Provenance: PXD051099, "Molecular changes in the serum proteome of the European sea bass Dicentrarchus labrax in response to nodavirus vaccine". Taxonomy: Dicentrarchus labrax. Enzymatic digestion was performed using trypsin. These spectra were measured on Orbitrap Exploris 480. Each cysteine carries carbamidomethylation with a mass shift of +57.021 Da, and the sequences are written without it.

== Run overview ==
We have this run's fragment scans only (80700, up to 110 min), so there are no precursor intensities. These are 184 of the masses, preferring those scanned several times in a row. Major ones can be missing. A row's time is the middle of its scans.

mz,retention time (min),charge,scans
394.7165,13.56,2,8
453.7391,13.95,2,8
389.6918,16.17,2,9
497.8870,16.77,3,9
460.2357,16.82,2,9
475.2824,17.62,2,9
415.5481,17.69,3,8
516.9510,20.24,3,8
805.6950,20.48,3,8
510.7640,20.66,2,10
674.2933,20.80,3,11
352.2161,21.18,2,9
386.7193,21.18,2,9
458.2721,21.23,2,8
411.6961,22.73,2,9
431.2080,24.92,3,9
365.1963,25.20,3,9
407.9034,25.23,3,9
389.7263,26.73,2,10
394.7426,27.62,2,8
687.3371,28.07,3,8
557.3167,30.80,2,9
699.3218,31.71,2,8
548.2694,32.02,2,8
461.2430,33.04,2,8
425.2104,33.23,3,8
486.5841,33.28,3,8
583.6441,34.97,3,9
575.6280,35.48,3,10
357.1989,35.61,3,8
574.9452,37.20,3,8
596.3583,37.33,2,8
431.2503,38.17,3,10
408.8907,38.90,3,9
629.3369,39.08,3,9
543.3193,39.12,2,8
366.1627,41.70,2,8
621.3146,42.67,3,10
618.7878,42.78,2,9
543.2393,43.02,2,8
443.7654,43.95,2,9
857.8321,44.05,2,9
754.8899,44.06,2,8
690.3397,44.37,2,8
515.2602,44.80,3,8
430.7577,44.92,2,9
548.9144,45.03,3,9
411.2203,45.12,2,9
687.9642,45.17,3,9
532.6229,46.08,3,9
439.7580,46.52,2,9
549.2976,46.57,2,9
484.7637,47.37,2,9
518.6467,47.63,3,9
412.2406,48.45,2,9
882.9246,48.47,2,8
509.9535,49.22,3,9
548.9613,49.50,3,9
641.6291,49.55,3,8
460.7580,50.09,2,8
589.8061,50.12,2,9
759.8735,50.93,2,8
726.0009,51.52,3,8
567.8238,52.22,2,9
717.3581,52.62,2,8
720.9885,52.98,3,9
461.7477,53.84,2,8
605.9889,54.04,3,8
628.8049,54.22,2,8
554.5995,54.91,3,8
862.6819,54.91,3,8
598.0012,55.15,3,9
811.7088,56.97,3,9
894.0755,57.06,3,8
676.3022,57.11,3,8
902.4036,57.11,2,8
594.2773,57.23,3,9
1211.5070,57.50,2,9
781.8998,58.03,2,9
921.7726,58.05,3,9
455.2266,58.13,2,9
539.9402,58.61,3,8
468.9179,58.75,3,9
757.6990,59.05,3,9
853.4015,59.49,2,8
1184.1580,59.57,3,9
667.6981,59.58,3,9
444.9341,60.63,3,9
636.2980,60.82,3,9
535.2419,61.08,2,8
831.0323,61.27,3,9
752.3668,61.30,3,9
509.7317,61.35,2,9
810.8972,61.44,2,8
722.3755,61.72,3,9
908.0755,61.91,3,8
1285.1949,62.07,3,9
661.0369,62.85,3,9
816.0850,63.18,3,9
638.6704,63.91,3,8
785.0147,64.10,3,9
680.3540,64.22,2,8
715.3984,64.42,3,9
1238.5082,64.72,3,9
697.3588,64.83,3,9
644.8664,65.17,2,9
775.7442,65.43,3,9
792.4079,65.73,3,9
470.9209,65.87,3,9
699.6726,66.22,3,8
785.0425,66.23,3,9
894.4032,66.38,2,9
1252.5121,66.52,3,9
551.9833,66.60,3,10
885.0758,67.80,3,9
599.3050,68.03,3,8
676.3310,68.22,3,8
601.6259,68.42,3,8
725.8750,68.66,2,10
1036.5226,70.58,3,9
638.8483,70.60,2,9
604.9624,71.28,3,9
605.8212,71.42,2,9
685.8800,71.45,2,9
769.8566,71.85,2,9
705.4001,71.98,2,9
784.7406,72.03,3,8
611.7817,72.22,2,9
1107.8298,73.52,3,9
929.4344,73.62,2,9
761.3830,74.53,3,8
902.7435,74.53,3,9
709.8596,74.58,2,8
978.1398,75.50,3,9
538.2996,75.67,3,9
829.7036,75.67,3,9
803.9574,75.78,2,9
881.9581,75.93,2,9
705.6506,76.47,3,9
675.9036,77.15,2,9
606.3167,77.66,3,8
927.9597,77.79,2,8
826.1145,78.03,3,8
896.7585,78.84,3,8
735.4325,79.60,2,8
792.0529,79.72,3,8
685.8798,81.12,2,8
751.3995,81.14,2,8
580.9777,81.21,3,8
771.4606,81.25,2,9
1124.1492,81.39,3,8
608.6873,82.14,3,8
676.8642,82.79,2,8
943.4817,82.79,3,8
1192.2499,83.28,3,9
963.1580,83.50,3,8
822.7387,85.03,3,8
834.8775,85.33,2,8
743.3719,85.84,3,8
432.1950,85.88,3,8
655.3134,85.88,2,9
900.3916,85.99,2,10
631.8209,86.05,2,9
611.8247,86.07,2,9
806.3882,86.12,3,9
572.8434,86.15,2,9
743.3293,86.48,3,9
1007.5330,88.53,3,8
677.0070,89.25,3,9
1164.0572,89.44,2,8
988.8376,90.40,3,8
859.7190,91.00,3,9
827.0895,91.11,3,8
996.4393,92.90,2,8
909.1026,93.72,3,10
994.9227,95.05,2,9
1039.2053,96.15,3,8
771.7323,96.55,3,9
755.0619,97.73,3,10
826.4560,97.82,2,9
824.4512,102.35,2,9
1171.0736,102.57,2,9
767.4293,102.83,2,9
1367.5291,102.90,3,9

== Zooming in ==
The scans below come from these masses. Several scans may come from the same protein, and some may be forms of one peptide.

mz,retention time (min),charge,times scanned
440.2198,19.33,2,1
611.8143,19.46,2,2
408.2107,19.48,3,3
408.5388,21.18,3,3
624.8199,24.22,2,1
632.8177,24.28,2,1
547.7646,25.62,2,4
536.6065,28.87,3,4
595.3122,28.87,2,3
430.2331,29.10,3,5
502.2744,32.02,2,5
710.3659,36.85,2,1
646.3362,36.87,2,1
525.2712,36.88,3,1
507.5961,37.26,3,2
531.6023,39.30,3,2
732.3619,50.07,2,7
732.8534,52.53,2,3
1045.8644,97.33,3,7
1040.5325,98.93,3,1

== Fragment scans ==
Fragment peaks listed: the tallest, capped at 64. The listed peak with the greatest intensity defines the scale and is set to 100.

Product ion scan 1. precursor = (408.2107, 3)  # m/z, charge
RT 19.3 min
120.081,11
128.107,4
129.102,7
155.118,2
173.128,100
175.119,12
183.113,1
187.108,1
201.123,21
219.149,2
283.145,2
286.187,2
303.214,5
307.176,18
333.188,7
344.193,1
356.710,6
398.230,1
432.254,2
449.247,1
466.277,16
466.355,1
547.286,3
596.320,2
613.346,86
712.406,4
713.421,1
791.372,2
Assignment: KSQFGQDVSAR [0.90]
Source protein: Apolipoprotein A-IV (A0A8C4DD04)
Fragment matches: immonium F = 120.081, y1 = 175.119, y3 = 333.188, b3 = 344.193, y4 = 432.254, y5 = 547.286, b7 = 791.372

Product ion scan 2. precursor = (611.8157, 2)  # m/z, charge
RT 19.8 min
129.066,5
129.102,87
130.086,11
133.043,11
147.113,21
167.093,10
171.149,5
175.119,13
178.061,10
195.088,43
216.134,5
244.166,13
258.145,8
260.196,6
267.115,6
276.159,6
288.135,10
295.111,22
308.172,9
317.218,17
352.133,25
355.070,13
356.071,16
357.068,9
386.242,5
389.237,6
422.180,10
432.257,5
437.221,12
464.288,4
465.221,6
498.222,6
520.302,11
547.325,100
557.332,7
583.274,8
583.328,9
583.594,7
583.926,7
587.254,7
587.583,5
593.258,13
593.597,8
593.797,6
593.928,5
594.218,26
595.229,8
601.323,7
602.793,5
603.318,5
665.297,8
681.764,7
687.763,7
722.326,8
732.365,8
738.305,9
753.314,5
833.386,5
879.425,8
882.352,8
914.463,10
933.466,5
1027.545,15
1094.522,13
Assignment: KSQFGQDVSAR [0.90]
Source protein: Apolipoprotein A-IV (A0A8C4DD04)
Fragment matches: y1 = 175.119, b2 = 216.134, y4 = 432.257, y7 = 732.365, y8 = 879.425, y10 = 1094.522
Probable second peptide in the scan: GHLENNPALEK [z=2] - y1 = 147.113, b2 = 195.088, b3 = 308.172, y3 = 389.237, y5 = 557.332, b6 = 665.297, b8 = 833.386, y8 = 914.463, y9 = 1027.545

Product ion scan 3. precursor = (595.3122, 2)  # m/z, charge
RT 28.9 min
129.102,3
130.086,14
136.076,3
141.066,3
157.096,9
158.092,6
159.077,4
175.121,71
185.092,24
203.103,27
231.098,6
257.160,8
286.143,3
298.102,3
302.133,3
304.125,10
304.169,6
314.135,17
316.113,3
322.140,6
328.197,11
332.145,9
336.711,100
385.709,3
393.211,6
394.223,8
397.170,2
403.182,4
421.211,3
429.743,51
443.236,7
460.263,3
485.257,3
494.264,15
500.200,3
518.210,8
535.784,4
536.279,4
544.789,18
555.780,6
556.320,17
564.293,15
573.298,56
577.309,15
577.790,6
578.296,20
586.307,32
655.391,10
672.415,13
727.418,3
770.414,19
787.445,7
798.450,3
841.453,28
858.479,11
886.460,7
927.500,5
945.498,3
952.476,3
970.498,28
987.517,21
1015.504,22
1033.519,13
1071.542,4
Assignment: TTEADVLRER [0.99]
Source protein: Apolipoprotein A-IV (A0A8C4DD04)
Fragment matches: y1-NH3 = 158.092, y1 = 175.121, b2-H2O = 185.092, b2 = 203.103, int TE = 231.098, int EAD-H2O = 298.102, int TEA = 302.133, b3-H2O = 314.135, int EAD = 316.113, y5-NH3++ = 328.197, b3 = 332.145, y5++ = 336.711, y6-NH3++ = 385.709, y6++ = 394.223, b4 = 403.182, y7++ = 429.743, y3-NH3 = 443.236, y3 = 460.263, y8-H2O++ = 485.257, y8++ = 494.264, b5-H2O = 500.200, b5 = 518.210, y9-H2O++ = 535.784, y9-NH3++ = 536.279, y9++ = 544.789, y4-NH3 = 556.320, p-H2O++ = 586.307, y5-NH3 = 655.391, y5 = 672.415, y6-NH3 = 770.414, y6 = 787.445, y7-NH3 = 841.453, y7 = 858.479, b8 = 886.460, y8-NH3 = 970.498, y8 = 987.517, b9 = 1015.504, y9-NH3 = 1071.542

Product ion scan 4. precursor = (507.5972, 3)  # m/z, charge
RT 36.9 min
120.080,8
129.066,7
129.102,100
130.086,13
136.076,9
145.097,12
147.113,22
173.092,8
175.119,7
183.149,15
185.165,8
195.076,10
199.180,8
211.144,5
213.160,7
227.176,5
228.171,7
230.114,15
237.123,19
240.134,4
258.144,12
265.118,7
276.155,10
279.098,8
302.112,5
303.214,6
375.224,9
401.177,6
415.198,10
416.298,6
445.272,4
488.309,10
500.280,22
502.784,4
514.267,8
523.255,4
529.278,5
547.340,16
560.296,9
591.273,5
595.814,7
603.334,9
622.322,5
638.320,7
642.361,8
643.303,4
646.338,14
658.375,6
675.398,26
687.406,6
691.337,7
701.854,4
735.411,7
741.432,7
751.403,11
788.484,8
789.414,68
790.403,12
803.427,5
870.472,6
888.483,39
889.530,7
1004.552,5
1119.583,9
Assignment: TQTADDTLQMIRK [0.99]
Source protein: Apolipoprotein A-IV (A0A8C4DD04)
Fragment matches: y1-H2O = 129.102, y1-NH3 = 130.086, y1 = 147.113, b2 = 230.114, y2 = 303.214, y3 = 416.298, y7++ = 445.272, y8++ = 502.784, y4 = 547.340, y9++ = 560.296, y10++ = 595.814, y11++ = 646.338, y5-NH3 = 658.375, y5 = 675.398, y12-NH3++ = 701.854, y6 = 788.484, y7 = 889.530, y8 = 1004.552, y9 = 1119.583

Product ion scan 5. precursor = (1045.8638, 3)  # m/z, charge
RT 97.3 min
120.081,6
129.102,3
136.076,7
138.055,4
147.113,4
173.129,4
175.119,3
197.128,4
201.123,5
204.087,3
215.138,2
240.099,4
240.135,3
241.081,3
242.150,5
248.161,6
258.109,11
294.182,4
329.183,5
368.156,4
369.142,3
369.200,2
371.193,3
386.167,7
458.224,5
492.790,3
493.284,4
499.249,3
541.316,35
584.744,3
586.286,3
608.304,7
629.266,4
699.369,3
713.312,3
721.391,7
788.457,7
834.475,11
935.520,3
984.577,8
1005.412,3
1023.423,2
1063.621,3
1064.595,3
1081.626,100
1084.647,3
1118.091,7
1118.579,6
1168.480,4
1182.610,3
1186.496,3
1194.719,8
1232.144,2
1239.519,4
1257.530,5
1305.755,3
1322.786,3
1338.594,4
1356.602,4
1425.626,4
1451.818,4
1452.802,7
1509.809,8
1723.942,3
Assignment: LTESADM[Oxidation]ASTYAVSLQEQLPPVAQDLITK [0.90]
Source protein: Apolipoprotein A-IV (A0A8C4DD04)
Fragment matches: y1-H2O = 129.102, immonium Y = 136.076, y1 = 147.113, int SL-CO = 173.129, b2-H2O = 197.128, int SL = 201.123, b2 = 215.138, int QE-H2O = 240.099, int LQ = 242.150, y2 = 248.161, int QE = 258.109, int PPV = 294.182, int SLQ = 329.183, int QEQ-H2O = 368.156, int LQE = 371.193, int QEQ = 386.167, int SLQE = 458.224, y9++ = 492.790, int LQEQ = 499.249, y10++ = 541.316, int PPVAQD = 608.304, y7 = 788.457, y9 = 984.577, b10-H2O = 1005.412, b10 = 1023.423, y10-H2O = 1063.621, y10-NH3 = 1064.595, y10 = 1081.626, b11-H2O = 1168.480, b11 = 1186.496, y11 = 1194.719, b12-H2O = 1239.519, b12 = 1257.530, y12-NH3 = 1305.755, b13-H2O = 1338.594, b13 = 1356.602, b14-H2O = 1425.626, y13 = 1451.818

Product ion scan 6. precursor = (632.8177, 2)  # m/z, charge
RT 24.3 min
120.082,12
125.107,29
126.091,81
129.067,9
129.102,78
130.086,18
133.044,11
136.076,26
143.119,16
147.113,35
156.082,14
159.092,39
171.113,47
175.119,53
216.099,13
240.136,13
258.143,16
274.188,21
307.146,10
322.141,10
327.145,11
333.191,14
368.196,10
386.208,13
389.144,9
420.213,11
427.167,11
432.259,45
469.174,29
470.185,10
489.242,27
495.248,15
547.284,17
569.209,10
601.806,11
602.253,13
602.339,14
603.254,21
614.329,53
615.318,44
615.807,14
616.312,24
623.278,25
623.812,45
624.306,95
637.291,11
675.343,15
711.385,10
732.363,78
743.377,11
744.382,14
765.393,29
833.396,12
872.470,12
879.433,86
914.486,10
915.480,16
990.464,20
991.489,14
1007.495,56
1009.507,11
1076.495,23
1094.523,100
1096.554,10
Compared with scan 2, this peptide measures about 42.00 Da heavier. The peaks in common include that scan's y1, y4, y7, y8 and y10. Shifted by that mass: that scan's b2 to 258.143.
Assignment: [Acetyl]-KSQFGQDVSAR [0.90]
Source protein: Apolipoprotein A-IV (A0A8C4DD04)
Fragment matches: immonium F = 120.082, a1 = 143.119, b1 = 171.113, y1 = 175.119, int SQ = 216.099, b2-H2O = 240.136, b2 = 258.143, y3 = 333.191, b3-H2O = 368.196, b3 = 386.208, y4 = 432.259, y9-H2O++ = 495.248, y5 = 547.284, p-H2O++ = 623.812, p-NH3++ = 624.306, y6 = 675.343, y7 = 732.363, y8 = 879.433, y9-NH3 = 990.464, y9 = 1007.495, y10 = 1094.523

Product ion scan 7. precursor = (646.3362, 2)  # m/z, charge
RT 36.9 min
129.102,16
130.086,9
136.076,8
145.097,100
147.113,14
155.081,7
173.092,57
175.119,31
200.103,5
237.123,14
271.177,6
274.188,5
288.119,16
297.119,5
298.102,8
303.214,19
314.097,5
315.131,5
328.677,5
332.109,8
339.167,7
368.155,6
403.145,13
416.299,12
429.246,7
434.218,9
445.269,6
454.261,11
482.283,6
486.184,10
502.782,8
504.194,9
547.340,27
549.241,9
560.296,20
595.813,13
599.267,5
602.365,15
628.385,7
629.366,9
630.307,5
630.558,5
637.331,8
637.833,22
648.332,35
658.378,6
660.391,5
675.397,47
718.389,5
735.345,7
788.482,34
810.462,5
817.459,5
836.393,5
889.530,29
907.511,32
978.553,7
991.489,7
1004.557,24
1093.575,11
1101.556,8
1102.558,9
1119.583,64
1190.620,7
Relative to scan 4, this peptide measures about 229.11 Da lighter. Recurring here: scan 4's y6, y7, y7++, y8, y8++, y9, y9++ and y10++.
Assignment: TADDTLQMIRK [0.99]
Source protein: Apolipoprotein A-IV (A0A8C4DD04)
Fragment matches: y1-H2O = 129.102, y1-NH3 = 130.086, a2 = 145.097, y1 = 147.113, b2-H2O = 155.081, b2 = 173.092, b3 = 288.119, y2 = 303.214, int DDT-H2O = 314.097, int DDT = 332.109, b4 = 403.145, y3 = 416.299, y7++ = 445.269, b5-H2O = 486.184, y8++ = 502.782, b5 = 504.194, y4 = 547.340, y9++ = 560.296, y10++ = 595.813, b6-H2O = 599.267, p-H2O++ = 637.331, y5 = 675.397, y6 = 788.482, y7 = 889.530, y8 = 1004.557, y9-NH3 = 1102.558, y9 = 1119.583, y10 = 1190.620

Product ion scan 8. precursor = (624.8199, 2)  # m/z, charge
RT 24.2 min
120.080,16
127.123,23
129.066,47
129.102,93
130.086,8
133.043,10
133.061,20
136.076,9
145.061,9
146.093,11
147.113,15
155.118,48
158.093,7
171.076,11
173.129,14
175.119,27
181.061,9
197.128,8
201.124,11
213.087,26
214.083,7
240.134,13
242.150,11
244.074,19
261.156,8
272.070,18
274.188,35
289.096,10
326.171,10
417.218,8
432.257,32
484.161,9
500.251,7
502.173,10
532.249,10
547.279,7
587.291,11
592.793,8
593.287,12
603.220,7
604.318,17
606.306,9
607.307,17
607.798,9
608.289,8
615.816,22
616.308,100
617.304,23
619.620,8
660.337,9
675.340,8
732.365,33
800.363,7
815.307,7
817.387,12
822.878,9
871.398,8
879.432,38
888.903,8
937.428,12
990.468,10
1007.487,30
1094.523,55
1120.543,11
Compared with scan 2, the neutral mass is about 26.01 Da heavier. The peaks in common include scan 2's y1, y4, y7, y8 and y10. Shifted by that mass: that scan's b2 to 242.150.
Assignment: [Delta:H(2)C(2)]-KSQFGQDVSAR [0.90]
Source protein: Apolipoprotein A-IV (A0A8C4DD04)
Fragment matches: immonium F = 120.080, a1 = 127.123, b1 = 155.118, y1-NH3 = 158.093, y1 = 175.119, b2 = 242.150, y4 = 432.257, b4-NH3 = 500.251, y5 = 547.279, p-H2O++ = 615.816, p-NH3++ = 616.308, y6 = 675.340, y7 = 732.365, b7-NH3 = 800.363, b7 = 817.387, y8 = 879.432, y9-NH3 = 990.468, y9 = 1007.487, y10 = 1094.523

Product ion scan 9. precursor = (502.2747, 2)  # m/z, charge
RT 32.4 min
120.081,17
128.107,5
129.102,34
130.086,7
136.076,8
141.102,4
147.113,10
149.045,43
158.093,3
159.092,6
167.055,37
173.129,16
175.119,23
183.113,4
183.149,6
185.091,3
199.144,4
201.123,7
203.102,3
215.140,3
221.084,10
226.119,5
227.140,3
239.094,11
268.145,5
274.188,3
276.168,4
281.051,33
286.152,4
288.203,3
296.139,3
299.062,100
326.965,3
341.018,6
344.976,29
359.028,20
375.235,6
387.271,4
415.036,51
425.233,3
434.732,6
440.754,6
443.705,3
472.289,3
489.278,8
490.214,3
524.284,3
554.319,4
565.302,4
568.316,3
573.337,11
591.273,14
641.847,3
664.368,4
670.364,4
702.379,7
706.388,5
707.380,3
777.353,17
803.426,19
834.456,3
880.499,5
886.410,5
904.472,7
Assignment: VTTEADVLR [0.90]
Source protein: Apolipoprotein A-IV (A0A8C4DD04)
Fragment matches: y1-NH3 = 158.093, a2 = 173.129, y1 = 175.119, b2-H2O = 183.113, b2 = 201.123, y2 = 288.203, y3 = 387.271, y5 = 573.337, y6 = 702.379, y7 = 803.426, y8 = 904.472

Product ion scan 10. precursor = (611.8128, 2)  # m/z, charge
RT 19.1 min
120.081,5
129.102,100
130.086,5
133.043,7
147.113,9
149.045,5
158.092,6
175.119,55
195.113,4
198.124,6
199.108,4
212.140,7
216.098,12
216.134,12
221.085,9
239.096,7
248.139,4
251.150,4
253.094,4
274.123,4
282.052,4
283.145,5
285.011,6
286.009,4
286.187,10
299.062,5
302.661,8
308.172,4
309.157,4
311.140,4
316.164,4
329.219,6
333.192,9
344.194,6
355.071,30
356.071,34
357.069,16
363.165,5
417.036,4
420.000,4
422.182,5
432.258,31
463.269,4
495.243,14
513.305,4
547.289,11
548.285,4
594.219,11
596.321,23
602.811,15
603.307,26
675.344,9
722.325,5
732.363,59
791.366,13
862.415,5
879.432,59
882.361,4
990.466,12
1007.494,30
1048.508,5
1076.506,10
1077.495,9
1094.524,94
The same neutral mass as scan 1, at another charge and at about the same time. Shared peaks include that scan's b3, b7, y1, y3, y4 and y5.
Assignment: KSQFGQDVSAR [0.99]
Source protein: Apolipoprotein A-IV (A0A8C4DD04)
Fragment matches: immonium F = 120.081, y1-NH3 = 158.092, y1 = 175.119, b2-H2O = 198.124, b2-NH3 = 199.108, int SQ = 216.098, b2 = 216.134, y3-NH3 = 316.164, y3 = 333.192, b3 = 344.194, int SQF = 363.165, y4 = 432.258, y9-H2O++ = 495.243, y5 = 547.289, b5 = 548.285, p-H2O++ = 602.811, p-NH3++ = 603.307, y6 = 675.344, y7 = 732.363, b7 = 791.366, y8-NH3 = 862.415, y8 = 879.432, y9-NH3 = 990.466, y9 = 1007.494, b10 = 1048.508, y10-H2O = 1076.506, y10-NH3 = 1077.495, y10 = 1094.524

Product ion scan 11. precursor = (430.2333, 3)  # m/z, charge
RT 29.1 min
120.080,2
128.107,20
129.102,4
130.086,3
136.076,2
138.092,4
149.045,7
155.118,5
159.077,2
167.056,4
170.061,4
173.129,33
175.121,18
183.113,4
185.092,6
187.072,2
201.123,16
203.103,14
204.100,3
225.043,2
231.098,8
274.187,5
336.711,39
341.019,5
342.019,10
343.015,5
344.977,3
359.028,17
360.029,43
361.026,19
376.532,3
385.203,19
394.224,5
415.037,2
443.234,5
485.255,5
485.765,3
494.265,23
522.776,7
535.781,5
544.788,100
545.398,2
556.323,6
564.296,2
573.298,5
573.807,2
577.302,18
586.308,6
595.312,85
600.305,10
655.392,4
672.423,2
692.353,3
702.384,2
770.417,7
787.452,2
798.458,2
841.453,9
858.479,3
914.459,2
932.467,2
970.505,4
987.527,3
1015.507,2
Relative to scan 3, the neutral mass is about 99.07 Da heavier. Shared peaks include scan 3's y1, y5++, y6++, y7, y8, y8++ and y9++.
Assignment: VTTEADVLRER [0.99]
Source protein: Apolipoprotein A-IV (A0A8C4DD04)
Fragment matches: int AD-CO = 159.077, a2 = 173.129, y1 = 175.121, b2-H2O = 183.113, int TT-H2O = 185.092, int AD = 187.072, b2 = 201.123, int TT = 203.103, int TE = 231.098, y5++ = 336.711, y6++ = 394.224, y3-NH3 = 443.234, y8-H2O++ = 485.255, y8++ = 494.265, y9-H2O++ = 535.781, y9++ = 544.788, y4-NH3 = 556.323, y10-H2O++ = 586.308, y10++ = 595.312, y5-NH3 = 655.392, y6-NH3 = 770.417, y7-NH3 = 841.453, y7 = 858.479, y8 = 987.527

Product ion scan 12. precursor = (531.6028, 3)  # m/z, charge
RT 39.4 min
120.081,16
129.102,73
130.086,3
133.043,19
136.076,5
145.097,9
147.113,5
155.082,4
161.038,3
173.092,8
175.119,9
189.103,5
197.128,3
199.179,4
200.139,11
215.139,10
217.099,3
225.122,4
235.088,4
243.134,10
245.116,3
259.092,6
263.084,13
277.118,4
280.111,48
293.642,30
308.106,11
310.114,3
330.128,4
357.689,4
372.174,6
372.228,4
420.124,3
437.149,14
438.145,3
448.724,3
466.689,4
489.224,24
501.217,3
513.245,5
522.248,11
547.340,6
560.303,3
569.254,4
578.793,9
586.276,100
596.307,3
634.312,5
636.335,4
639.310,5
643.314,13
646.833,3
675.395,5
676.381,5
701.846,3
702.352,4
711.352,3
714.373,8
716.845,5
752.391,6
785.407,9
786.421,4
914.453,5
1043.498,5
Compared with scan 4, the neutral mass is about 72.02 Da heavier. Recurring here: scan 4's y1 and y4. Moved by the same mass, divided by the ion's charge: scan 4's y9++ to 596.307 (y10++ here).
Assignment: ATQTADDTLQ[Deamidated]MIRK [0.75]
Source protein: Apolipoprotein A-IV (A0A8C4DD04), if the peptide is right
Fragment matches: y1-H2O = 129.102, y1-NH3 = 130.086, a2 = 145.097, y1 = 147.113, b2-H2O = 155.082, b2 = 173.092, y3-NH3++ = 200.139, y4 = 547.340, y10++ = 596.307, y11++ = 646.833, y5 = 676.381, y12-NH3++ = 702.352

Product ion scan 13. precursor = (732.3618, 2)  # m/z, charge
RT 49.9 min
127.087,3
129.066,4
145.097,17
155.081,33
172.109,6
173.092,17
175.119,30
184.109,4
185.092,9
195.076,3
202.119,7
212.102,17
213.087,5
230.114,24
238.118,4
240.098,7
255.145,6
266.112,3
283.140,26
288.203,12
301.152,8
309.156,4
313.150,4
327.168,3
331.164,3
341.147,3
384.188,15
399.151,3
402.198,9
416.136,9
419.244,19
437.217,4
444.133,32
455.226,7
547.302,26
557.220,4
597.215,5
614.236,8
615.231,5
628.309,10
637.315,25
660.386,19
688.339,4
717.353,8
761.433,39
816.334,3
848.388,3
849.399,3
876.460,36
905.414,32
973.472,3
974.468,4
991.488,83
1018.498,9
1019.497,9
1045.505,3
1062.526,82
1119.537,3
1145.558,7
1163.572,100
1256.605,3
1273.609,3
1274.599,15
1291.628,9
Assignment: ATQTADDTLQMIR [0.99]
Source protein: Apolipoprotein A-IV (A0A8C4DD04)
Fragment matches: a2 = 145.097, b2-H2O = 155.081, b2 = 173.092, y1 = 175.119, int TQ-CO = 202.119, int TQ-H2O = 212.102, int TQ = 230.114, b3-H2O = 283.140, y2 = 288.203, b3 = 301.152, int TQT-H2O = 313.150, int TQT = 331.164, b4-H2O = 384.188, b4 = 402.198, y3 = 419.244, b5-H2O = 455.226, y4 = 547.302, y11-H2O++ = 637.315, y5 = 660.386, y6 = 761.433, y7 = 876.460, y8-H2O = 973.472, y8-NH3 = 974.468, y8 = 991.488, y9-NH3 = 1045.505, y9 = 1062.526, y10-H2O = 1145.558, y10 = 1163.572, y11-H2O = 1273.609, y11-NH3 = 1274.599, y11 = 1291.628

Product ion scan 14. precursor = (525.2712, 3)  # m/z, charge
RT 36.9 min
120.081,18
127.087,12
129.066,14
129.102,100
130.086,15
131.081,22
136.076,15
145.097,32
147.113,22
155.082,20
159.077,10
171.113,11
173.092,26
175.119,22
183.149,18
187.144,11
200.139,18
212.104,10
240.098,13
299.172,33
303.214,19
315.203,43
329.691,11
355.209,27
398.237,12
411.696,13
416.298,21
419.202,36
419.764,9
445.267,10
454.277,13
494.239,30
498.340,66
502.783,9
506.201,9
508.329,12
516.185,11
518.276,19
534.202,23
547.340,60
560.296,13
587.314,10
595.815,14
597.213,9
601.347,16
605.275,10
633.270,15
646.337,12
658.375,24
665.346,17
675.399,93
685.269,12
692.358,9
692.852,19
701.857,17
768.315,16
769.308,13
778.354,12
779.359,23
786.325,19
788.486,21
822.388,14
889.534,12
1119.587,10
Compared with scan 4, the neutral mass is about 53.02 Da heavier. Shared peaks include that scan's y6, y7, y7++, y8++, y9, y9++, y10++ and y11++.
Assignment: AT[Dehydrated]QTADDTLQMIRK [0.60]; alternatively ATQT[Dehydrated]ADDTLQMIRK [0.20]
The fragments leave the site open.
Source protein: Apolipoprotein A-IV (A0A8C4DD04), if the peptide is right
Fragment matches for the first candidate: a2 = 127.087, y1-H2O = 129.102, y1-NH3 = 130.086, y1 = 147.113, b2 = 155.082, y3-NH3++ = 200.139, y2 = 303.214, y5-NH3++ = 329.691, y3 = 416.298, y7++ = 445.267, y8++ = 502.783, y4 = 547.340, y9++ = 560.296, y10++ = 595.815, y11++ = 646.337, y5-NH3 = 658.375, y5 = 675.399, y12-NH3++ = 701.857, b8-H2O = 768.315, b8-NH3 = 769.308, b8 = 786.325, y6 = 788.486, y7 = 889.534, y9 = 1119.587

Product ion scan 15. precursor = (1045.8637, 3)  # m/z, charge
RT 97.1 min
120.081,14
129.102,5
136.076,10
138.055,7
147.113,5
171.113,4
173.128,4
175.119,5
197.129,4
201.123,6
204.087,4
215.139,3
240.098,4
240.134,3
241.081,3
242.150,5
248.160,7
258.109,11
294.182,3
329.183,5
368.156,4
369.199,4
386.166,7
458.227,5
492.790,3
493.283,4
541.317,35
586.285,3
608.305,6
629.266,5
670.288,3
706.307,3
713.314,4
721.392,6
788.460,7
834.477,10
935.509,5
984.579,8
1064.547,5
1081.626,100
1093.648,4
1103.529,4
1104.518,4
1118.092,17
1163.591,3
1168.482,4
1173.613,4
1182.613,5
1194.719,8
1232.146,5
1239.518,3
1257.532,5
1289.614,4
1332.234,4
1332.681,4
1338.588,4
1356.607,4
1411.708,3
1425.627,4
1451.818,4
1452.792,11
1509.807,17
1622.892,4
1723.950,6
The same precursor as scan 5 and at about the same time. The peaks in common include that scan's y2, y7, y9, y9++, y10, y10++, y11 and y13.
Assignment: LTESADM[Oxidation]ASTYAVSLQEQLPPVAQDLITK [0.90]
Source protein: Apolipoprotein A-IV (A0A8C4DD04)
Fragment matches: y1-H2O = 129.102, immonium Y = 136.076, y1 = 147.113, int AV = 171.113, int SL-CO = 173.128, b2-H2O = 197.129, int SL = 201.123, b2 = 215.139, int QE-H2O = 240.098, int LQ = 242.150, y2 = 248.160, int QE = 258.109, int PPV = 294.182, int SLQ = 329.183, int QEQ-H2O = 368.156, int QEQ = 386.166, int SLQE = 458.227, y9++ = 492.790, y10++ = 541.317, int PPVAQD = 608.305, y7 = 788.460, y9 = 984.579, y10 = 1081.626, b11-H2O = 1168.482, y11 = 1194.719, b12-H2O = 1239.518, b12 = 1257.532, b13-H2O = 1338.588, b13 = 1356.607, b14-H2O = 1425.627, y13 = 1451.818

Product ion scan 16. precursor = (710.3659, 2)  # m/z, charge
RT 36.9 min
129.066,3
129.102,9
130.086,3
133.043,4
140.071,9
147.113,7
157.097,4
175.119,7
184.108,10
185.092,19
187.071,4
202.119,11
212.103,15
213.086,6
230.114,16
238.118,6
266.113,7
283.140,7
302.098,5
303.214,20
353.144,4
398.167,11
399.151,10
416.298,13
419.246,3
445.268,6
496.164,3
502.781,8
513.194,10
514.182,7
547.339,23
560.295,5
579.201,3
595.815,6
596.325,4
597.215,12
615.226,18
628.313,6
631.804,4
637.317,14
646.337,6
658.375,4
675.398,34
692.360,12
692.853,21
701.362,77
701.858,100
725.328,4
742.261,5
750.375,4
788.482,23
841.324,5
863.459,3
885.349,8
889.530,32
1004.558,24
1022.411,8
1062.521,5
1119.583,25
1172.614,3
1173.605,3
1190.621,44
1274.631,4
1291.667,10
Compared with scan 4, this peptide measures about 101.05 Da lighter. Shared peaks include that scan's y7, y7++, y8, y8++, y9, y9++, y10++ and y11++.
Assignment: QTADDTLQMIRK [0.99]
Source protein: Apolipoprotein A-IV (A0A8C4DD04)
Fragment matches: y1-H2O = 129.102, y1-NH3 = 130.086, y1 = 147.113, int AD = 187.071, a2 = 202.119, b2-H2O = 212.103, b2-NH3 = 213.086, b2 = 230.114, b3-H2O = 283.140, int ADD = 302.098, y2 = 303.214, b4-H2O = 398.167, b4-NH3 = 399.151, y3 = 416.298, y7++ = 445.268, y8++ = 502.781, b5-H2O = 513.194, b5-NH3 = 514.182, y4 = 547.339, y9++ = 560.295, y10++ = 595.815, b6-NH3 = 615.226, b11-H2O++ = 628.313, b11++ = 637.317, y11++ = 646.337, y5-NH3 = 658.375, y5 = 675.398, p-H2O++ = 701.362, p-NH3++ = 701.858, y6 = 788.482, y7 = 889.530, y8 = 1004.558, y9 = 1119.583, y10-H2O = 1172.614, y10 = 1190.621, y11-NH3 = 1274.631, y11 = 1291.667

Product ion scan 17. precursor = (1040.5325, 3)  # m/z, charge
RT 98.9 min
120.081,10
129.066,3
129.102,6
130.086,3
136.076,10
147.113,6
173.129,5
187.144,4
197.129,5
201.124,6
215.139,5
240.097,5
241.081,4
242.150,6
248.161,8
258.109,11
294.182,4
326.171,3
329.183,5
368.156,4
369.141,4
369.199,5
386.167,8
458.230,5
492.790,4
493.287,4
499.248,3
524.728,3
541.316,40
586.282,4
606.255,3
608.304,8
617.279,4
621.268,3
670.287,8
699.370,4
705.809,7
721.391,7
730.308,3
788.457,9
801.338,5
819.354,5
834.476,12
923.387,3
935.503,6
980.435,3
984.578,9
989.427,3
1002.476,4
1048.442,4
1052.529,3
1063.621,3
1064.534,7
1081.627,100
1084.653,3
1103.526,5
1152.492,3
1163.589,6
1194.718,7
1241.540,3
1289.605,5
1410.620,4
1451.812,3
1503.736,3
Against scan 15, the neutral mass is about 15.99 Da lighter. The peaks in common include that scan's y2, y7, y9, y9++, y10, y10++, y11 and y13. Moved by the same mass: that scan's b12 to 1241.540.
Assignment: LTESADMASTYAVSLQEQLPPVAQDLITK [0.90]
Source protein: Apolipoprotein A-IV (A0A8C4DD04)
Fragment matches: y1-H2O = 129.102, y1-NH3 = 130.086, immonium Y = 136.076, y1 = 147.113, int SL-CO = 173.129, a2 = 187.144, b2-H2O = 197.129, int SL = 201.124, b2 = 215.139, int QE-H2O = 240.097, int LQ = 242.150, y2 = 248.161, int QE = 258.109, int PPV = 294.182, b3-H2O = 326.171, int SLQ = 329.183, int QEQ-H2O = 368.156, int QEQ = 386.167, y9++ = 492.790, y9++ isotope = 493.287, int LQEQ = 499.248, y10++ = 541.316, int PPVAQD = 608.304, b6 = 617.279, b7-H2O = 730.308, y7 = 788.457, b8 = 819.354, y9 = 984.578, b10-H2O = 989.427, y10-H2O = 1063.621, y10 = 1081.627, b11-H2O = 1152.492, y11 = 1194.718, b12 = 1241.540, y13 = 1451.812

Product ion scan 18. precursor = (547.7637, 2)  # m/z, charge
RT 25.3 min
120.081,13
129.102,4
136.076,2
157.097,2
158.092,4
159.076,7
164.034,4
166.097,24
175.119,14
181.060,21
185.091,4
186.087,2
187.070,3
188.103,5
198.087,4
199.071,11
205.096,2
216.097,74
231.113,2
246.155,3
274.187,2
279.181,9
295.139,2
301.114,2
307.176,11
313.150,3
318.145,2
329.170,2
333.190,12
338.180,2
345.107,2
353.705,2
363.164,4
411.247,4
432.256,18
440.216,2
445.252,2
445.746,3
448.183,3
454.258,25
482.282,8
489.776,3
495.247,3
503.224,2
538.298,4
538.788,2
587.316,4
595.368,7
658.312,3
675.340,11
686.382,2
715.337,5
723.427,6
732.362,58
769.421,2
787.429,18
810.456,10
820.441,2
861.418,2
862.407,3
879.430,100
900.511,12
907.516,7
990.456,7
Against scan 1, this peptide measures about 128.10 Da lighter. Recurring here: scan 1's y1, y3 and y4. Moved by the same mass: that scan's b3 to 216.097 (b2 here).
Assignment: SQFGQDVSAR [0.99]
Source protein: Apolipoprotein A-IV (A0A8C4DD04)
Fragment matches: immonium F = 120.081, y1-NH3 = 158.092, int SA = 159.076, y1 = 175.119, int GQ = 186.087, a2 = 188.103, b2-H2O = 198.087, b2-NH3 = 199.071, int FG = 205.096, b2 = 216.097, y2 = 246.155, int GQD = 301.114, y6-H2O++ = 329.170, y3 = 333.190, b3 = 363.164, y4 = 432.256, y8++ = 440.216, int FGQD = 448.183, y9-H2O++ = 495.247, y6-NH3 = 658.312, y6 = 675.340, y7-NH3 = 715.337, y7 = 732.362, y8-H2O = 861.418, y8-NH3 = 862.407, y8 = 879.430, y9-NH3 = 990.456

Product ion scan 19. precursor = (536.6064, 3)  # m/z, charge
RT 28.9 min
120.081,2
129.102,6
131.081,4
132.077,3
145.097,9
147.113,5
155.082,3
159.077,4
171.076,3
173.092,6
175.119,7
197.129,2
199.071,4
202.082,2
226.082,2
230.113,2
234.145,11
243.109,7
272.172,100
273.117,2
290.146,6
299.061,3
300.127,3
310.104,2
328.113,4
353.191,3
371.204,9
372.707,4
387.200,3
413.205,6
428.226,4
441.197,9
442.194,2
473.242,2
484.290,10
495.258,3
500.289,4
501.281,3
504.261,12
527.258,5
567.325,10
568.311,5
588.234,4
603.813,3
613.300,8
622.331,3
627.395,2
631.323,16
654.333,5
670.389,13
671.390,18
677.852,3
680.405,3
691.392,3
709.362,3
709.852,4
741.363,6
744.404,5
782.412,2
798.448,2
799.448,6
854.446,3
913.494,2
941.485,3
Assignment: ATQTADDTLQM[Oxidation]IRK [0.90]
Source protein: Apolipoprotein A-IV (A0A8C4DD04)
Fragment matches: y1-H2O = 129.102, a2 = 145.097, y1 = 147.113, b2-H2O = 155.082, b2 = 173.092, y10++ = 603.813, y11-CH4SO++ = 622.331, y5-CH4SO = 627.395, y11++ = 654.333, y5 = 691.392, y12-H2O++ = 709.362, y12-NH3++ = 709.852
Probable second peptide in the scan: ASNQGLIDPR [z=2] - b2 = 159.077, y1 = 175.119, y2 = 272.172, b3 = 273.117, y3 = 387.200, y6 = 670.389, y7 = 798.448

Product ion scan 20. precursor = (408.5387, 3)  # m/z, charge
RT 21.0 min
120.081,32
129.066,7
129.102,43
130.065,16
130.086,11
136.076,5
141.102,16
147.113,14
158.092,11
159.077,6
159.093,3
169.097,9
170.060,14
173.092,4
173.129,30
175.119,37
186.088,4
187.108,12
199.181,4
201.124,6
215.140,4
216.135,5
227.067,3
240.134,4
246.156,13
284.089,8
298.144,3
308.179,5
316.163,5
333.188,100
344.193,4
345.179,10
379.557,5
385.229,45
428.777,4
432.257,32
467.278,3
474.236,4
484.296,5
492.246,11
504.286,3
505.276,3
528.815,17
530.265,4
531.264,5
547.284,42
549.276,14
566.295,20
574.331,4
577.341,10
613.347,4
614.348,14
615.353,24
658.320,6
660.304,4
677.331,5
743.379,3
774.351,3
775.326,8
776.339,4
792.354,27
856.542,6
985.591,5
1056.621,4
Against scan 2, this peptide measures about 0.98 Da heavier. Shared peaks include that scan's b2, y1 and y4.
Assignment: KSQ[Deamidated]FGQDVSAR [0.98]
Source protein: Apolipoprotein A-IV (A0A8C4DD04)
Fragment matches: immonium F = 120.081, y1-NH3 = 158.092, int SA = 159.077, int VS-H2O = 169.097, b3++ = 173.092, y1 = 175.119, int GQ = 186.088, int VS = 187.108, b2 = 216.135, y2 = 246.156, y3-NH3 = 316.163, y3 = 333.188, b3 = 345.179, y4 = 432.257, b4-H2O = 474.236, b4 = 492.246, y5 = 547.284, y6-NH3 = 658.320, b6-NH3 = 660.304, b6 = 677.331, b7-NH3 = 775.326, b7 = 792.354

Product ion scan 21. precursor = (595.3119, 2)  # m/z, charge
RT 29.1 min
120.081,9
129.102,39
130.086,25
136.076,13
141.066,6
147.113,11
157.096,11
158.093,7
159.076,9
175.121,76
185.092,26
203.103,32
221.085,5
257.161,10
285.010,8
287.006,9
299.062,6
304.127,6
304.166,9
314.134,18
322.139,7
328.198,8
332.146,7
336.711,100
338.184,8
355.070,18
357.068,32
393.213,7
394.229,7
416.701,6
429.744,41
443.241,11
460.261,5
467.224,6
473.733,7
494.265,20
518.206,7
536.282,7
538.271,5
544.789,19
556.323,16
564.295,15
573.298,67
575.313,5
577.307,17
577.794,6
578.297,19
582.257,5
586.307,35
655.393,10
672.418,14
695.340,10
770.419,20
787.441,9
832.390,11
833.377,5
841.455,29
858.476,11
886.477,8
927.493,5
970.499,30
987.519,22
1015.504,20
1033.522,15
Same precursor as scan 3 and at about the same time. Shared peaks include that scan's y5++, y6, y6++, y7, y7++, y8, y8++ and y9++.
Assignment: TTEADVLRER [0.99]
Source protein: Apolipoprotein A-IV (A0A8C4DD04)
Fragment matches: y1-NH3 = 158.093, y1 = 175.121, b2-H2O = 185.092, b2 = 203.103, y2 = 304.166, b3-H2O = 314.134, y5-NH3++ = 328.198, b3 = 332.146, y5++ = 336.711, y6++ = 394.229, y7++ = 429.744, y3-NH3 = 443.241, y3 = 460.261, y8++ = 494.265, b5 = 518.206, y9-NH3++ = 536.282, y9++ = 544.789, y4-NH3 = 556.323, p-H2O++ = 586.307, y5-NH3 = 655.393, y5 = 672.418, y6-NH3 = 770.419, y6 = 787.441, y7-NH3 = 841.455, y7 = 858.476, b8 = 886.477, y8-NH3 = 970.499, y8 = 987.519, b9 = 1015.504

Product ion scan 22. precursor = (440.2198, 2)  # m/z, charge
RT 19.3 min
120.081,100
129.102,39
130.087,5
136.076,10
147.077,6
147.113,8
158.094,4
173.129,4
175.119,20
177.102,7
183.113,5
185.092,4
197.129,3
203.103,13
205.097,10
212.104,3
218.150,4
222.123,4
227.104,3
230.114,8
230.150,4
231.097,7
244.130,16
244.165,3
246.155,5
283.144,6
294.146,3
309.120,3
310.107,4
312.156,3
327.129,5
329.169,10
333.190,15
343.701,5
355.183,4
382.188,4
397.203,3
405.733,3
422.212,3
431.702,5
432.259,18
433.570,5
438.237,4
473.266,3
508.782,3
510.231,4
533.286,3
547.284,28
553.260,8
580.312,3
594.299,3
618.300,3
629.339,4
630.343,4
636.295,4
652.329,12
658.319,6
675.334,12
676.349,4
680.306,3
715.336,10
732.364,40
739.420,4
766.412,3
Compared with scan 18, the neutral mass is about 215.09 Da lighter. The peaks in common include that scan's y1, y2, y3, y4, y6 and y7.
Assignment: FGQDVSAR [0.99]
Source protein: Apolipoprotein A-IV (A0A8C4DD04)
Fragment matches: immonium F = 120.081, y1-NH3 = 158.094, y1 = 175.119, a2 = 177.102, b2 = 205.097, y2 = 246.155, y6-H2O++ = 329.169, y3 = 333.190, p-NH3++ = 431.702, y4 = 432.259, y5 = 547.284, y6-NH3 = 658.319, y6 = 675.334, y7-NH3 = 715.336, y7 = 732.364

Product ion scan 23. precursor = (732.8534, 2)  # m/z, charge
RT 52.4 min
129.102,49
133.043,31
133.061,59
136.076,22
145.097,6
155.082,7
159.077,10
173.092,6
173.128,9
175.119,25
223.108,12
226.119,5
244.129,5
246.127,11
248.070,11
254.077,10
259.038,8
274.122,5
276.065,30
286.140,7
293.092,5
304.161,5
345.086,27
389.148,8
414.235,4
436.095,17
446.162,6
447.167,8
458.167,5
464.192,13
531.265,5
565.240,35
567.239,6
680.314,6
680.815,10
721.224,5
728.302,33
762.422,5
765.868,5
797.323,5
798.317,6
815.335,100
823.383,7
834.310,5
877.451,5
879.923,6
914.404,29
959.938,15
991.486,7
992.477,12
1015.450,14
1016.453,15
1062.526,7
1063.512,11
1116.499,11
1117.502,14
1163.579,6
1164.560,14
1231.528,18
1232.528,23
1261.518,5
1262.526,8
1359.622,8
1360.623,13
Relative to scan 13, the neutral mass is about 0.98 Da heavier. Shared peaks include scan 13's b2 and y1. Shifted by that mass: that scan's y6 to 762.422, y7 to 877.451, y8 to 992.477, y9 to 1063.512, y10 to 1164.560.
Assignment: ATQTADDTLQ[Deamidated]MIR [0.75]
Source protein: Apolipoprotein A-IV (A0A8C4DD04), if the peptide is right
Fragment matches: a2 = 145.097, b2-H2O = 155.082, b2 = 173.092, y1 = 175.119, y4-NH3 = 531.265, y6 = 762.422, y7 = 877.451, y8 = 992.477, y9 = 1063.512, y10 = 1164.560

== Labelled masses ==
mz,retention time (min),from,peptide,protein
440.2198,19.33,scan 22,FGQDVSAR,Apolipoprotein A-IV (A0A8C4DD04)
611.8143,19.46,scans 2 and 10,KSQFGQDVSAR,Apolipoprotein A-IV (A0A8C4DD04)
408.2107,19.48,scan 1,KSQFGQDVSAR,Apolipoprotein A-IV (A0A8C4DD04)
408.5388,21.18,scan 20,KSQ[Deamidated]FGQDVSAR,Apolipoprotein A-IV (A0A8C4DD04)
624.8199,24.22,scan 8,[Delta:H(2)C(2)]-KSQFGQDVSAR,Apolipoprotein A-IV (A0A8C4DD04)
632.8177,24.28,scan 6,[Acetyl]-KSQFGQDVSAR,Apolipoprotein A-IV (A0A8C4DD04)
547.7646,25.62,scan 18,SQFGQDVSAR,Apolipoprotein A-IV (A0A8C4DD04)
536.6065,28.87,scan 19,ATQTADDTLQM[Oxidation]IRK,Apolipoprotein A-IV (A0A8C4DD04)
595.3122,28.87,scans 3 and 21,TTEADVLRER,Apolipoprotein A-IV (A0A8C4DD04)
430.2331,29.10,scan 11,VTTEADVLRER,Apolipoprotein A-IV (A0A8C4DD04)
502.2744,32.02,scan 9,VTTEADVLR,Apolipoprotein A-IV (A0A8C4DD04)
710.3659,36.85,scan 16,QTADDTLQMIRK,Apolipoprotein A-IV (A0A8C4DD04)
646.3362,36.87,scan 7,TADDTLQMIRK,Apolipoprotein A-IV (A0A8C4DD04)
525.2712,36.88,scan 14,AT[Dehydrated]QTADDTLQMIRK (uncertain),"Apolipoprotein A-IV (A0A8C4DD04), if the peptide is right"
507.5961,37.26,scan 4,TQTADDTLQMIRK,Apolipoprotein A-IV (A0A8C4DD04)
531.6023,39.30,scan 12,ATQTADDTLQ[Deamidated]MIRK (uncertain),"Apolipoprotein A-IV (A0A8C4DD04), if the peptide is right"
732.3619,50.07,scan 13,ATQTADDTLQMIR,Apolipoprotein A-IV (A0A8C4DD04)
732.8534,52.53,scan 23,ATQTADDTLQ[Deamidated]MIR (uncertain),"Apolipoprotein A-IV (A0A8C4DD04), if the peptide is right"
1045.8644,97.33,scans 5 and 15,LTESADM[Oxidation]ASTYAVSLQEQLPPVAQDLITK,Apolipoprotein A-IV (A0A8C4DD04)
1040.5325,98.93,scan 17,LTESADMASTYAVSLQEQLPPVAQDLITK,Apolipoprotein A-IV (A0A8C4DD04)

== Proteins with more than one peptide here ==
- Scans 1, 2, 3, 4, 5, 6, 7, 8, 9, 10, 11, 13, 15, 16, 17, 18, 19, 20, 21 and 22: 12 peptides of Apolipoprotein A-IV (A0A8C4DD04). These scans cover residues 74-137 of its 286 residues. Scans 12, 14 and 23 may belong here too.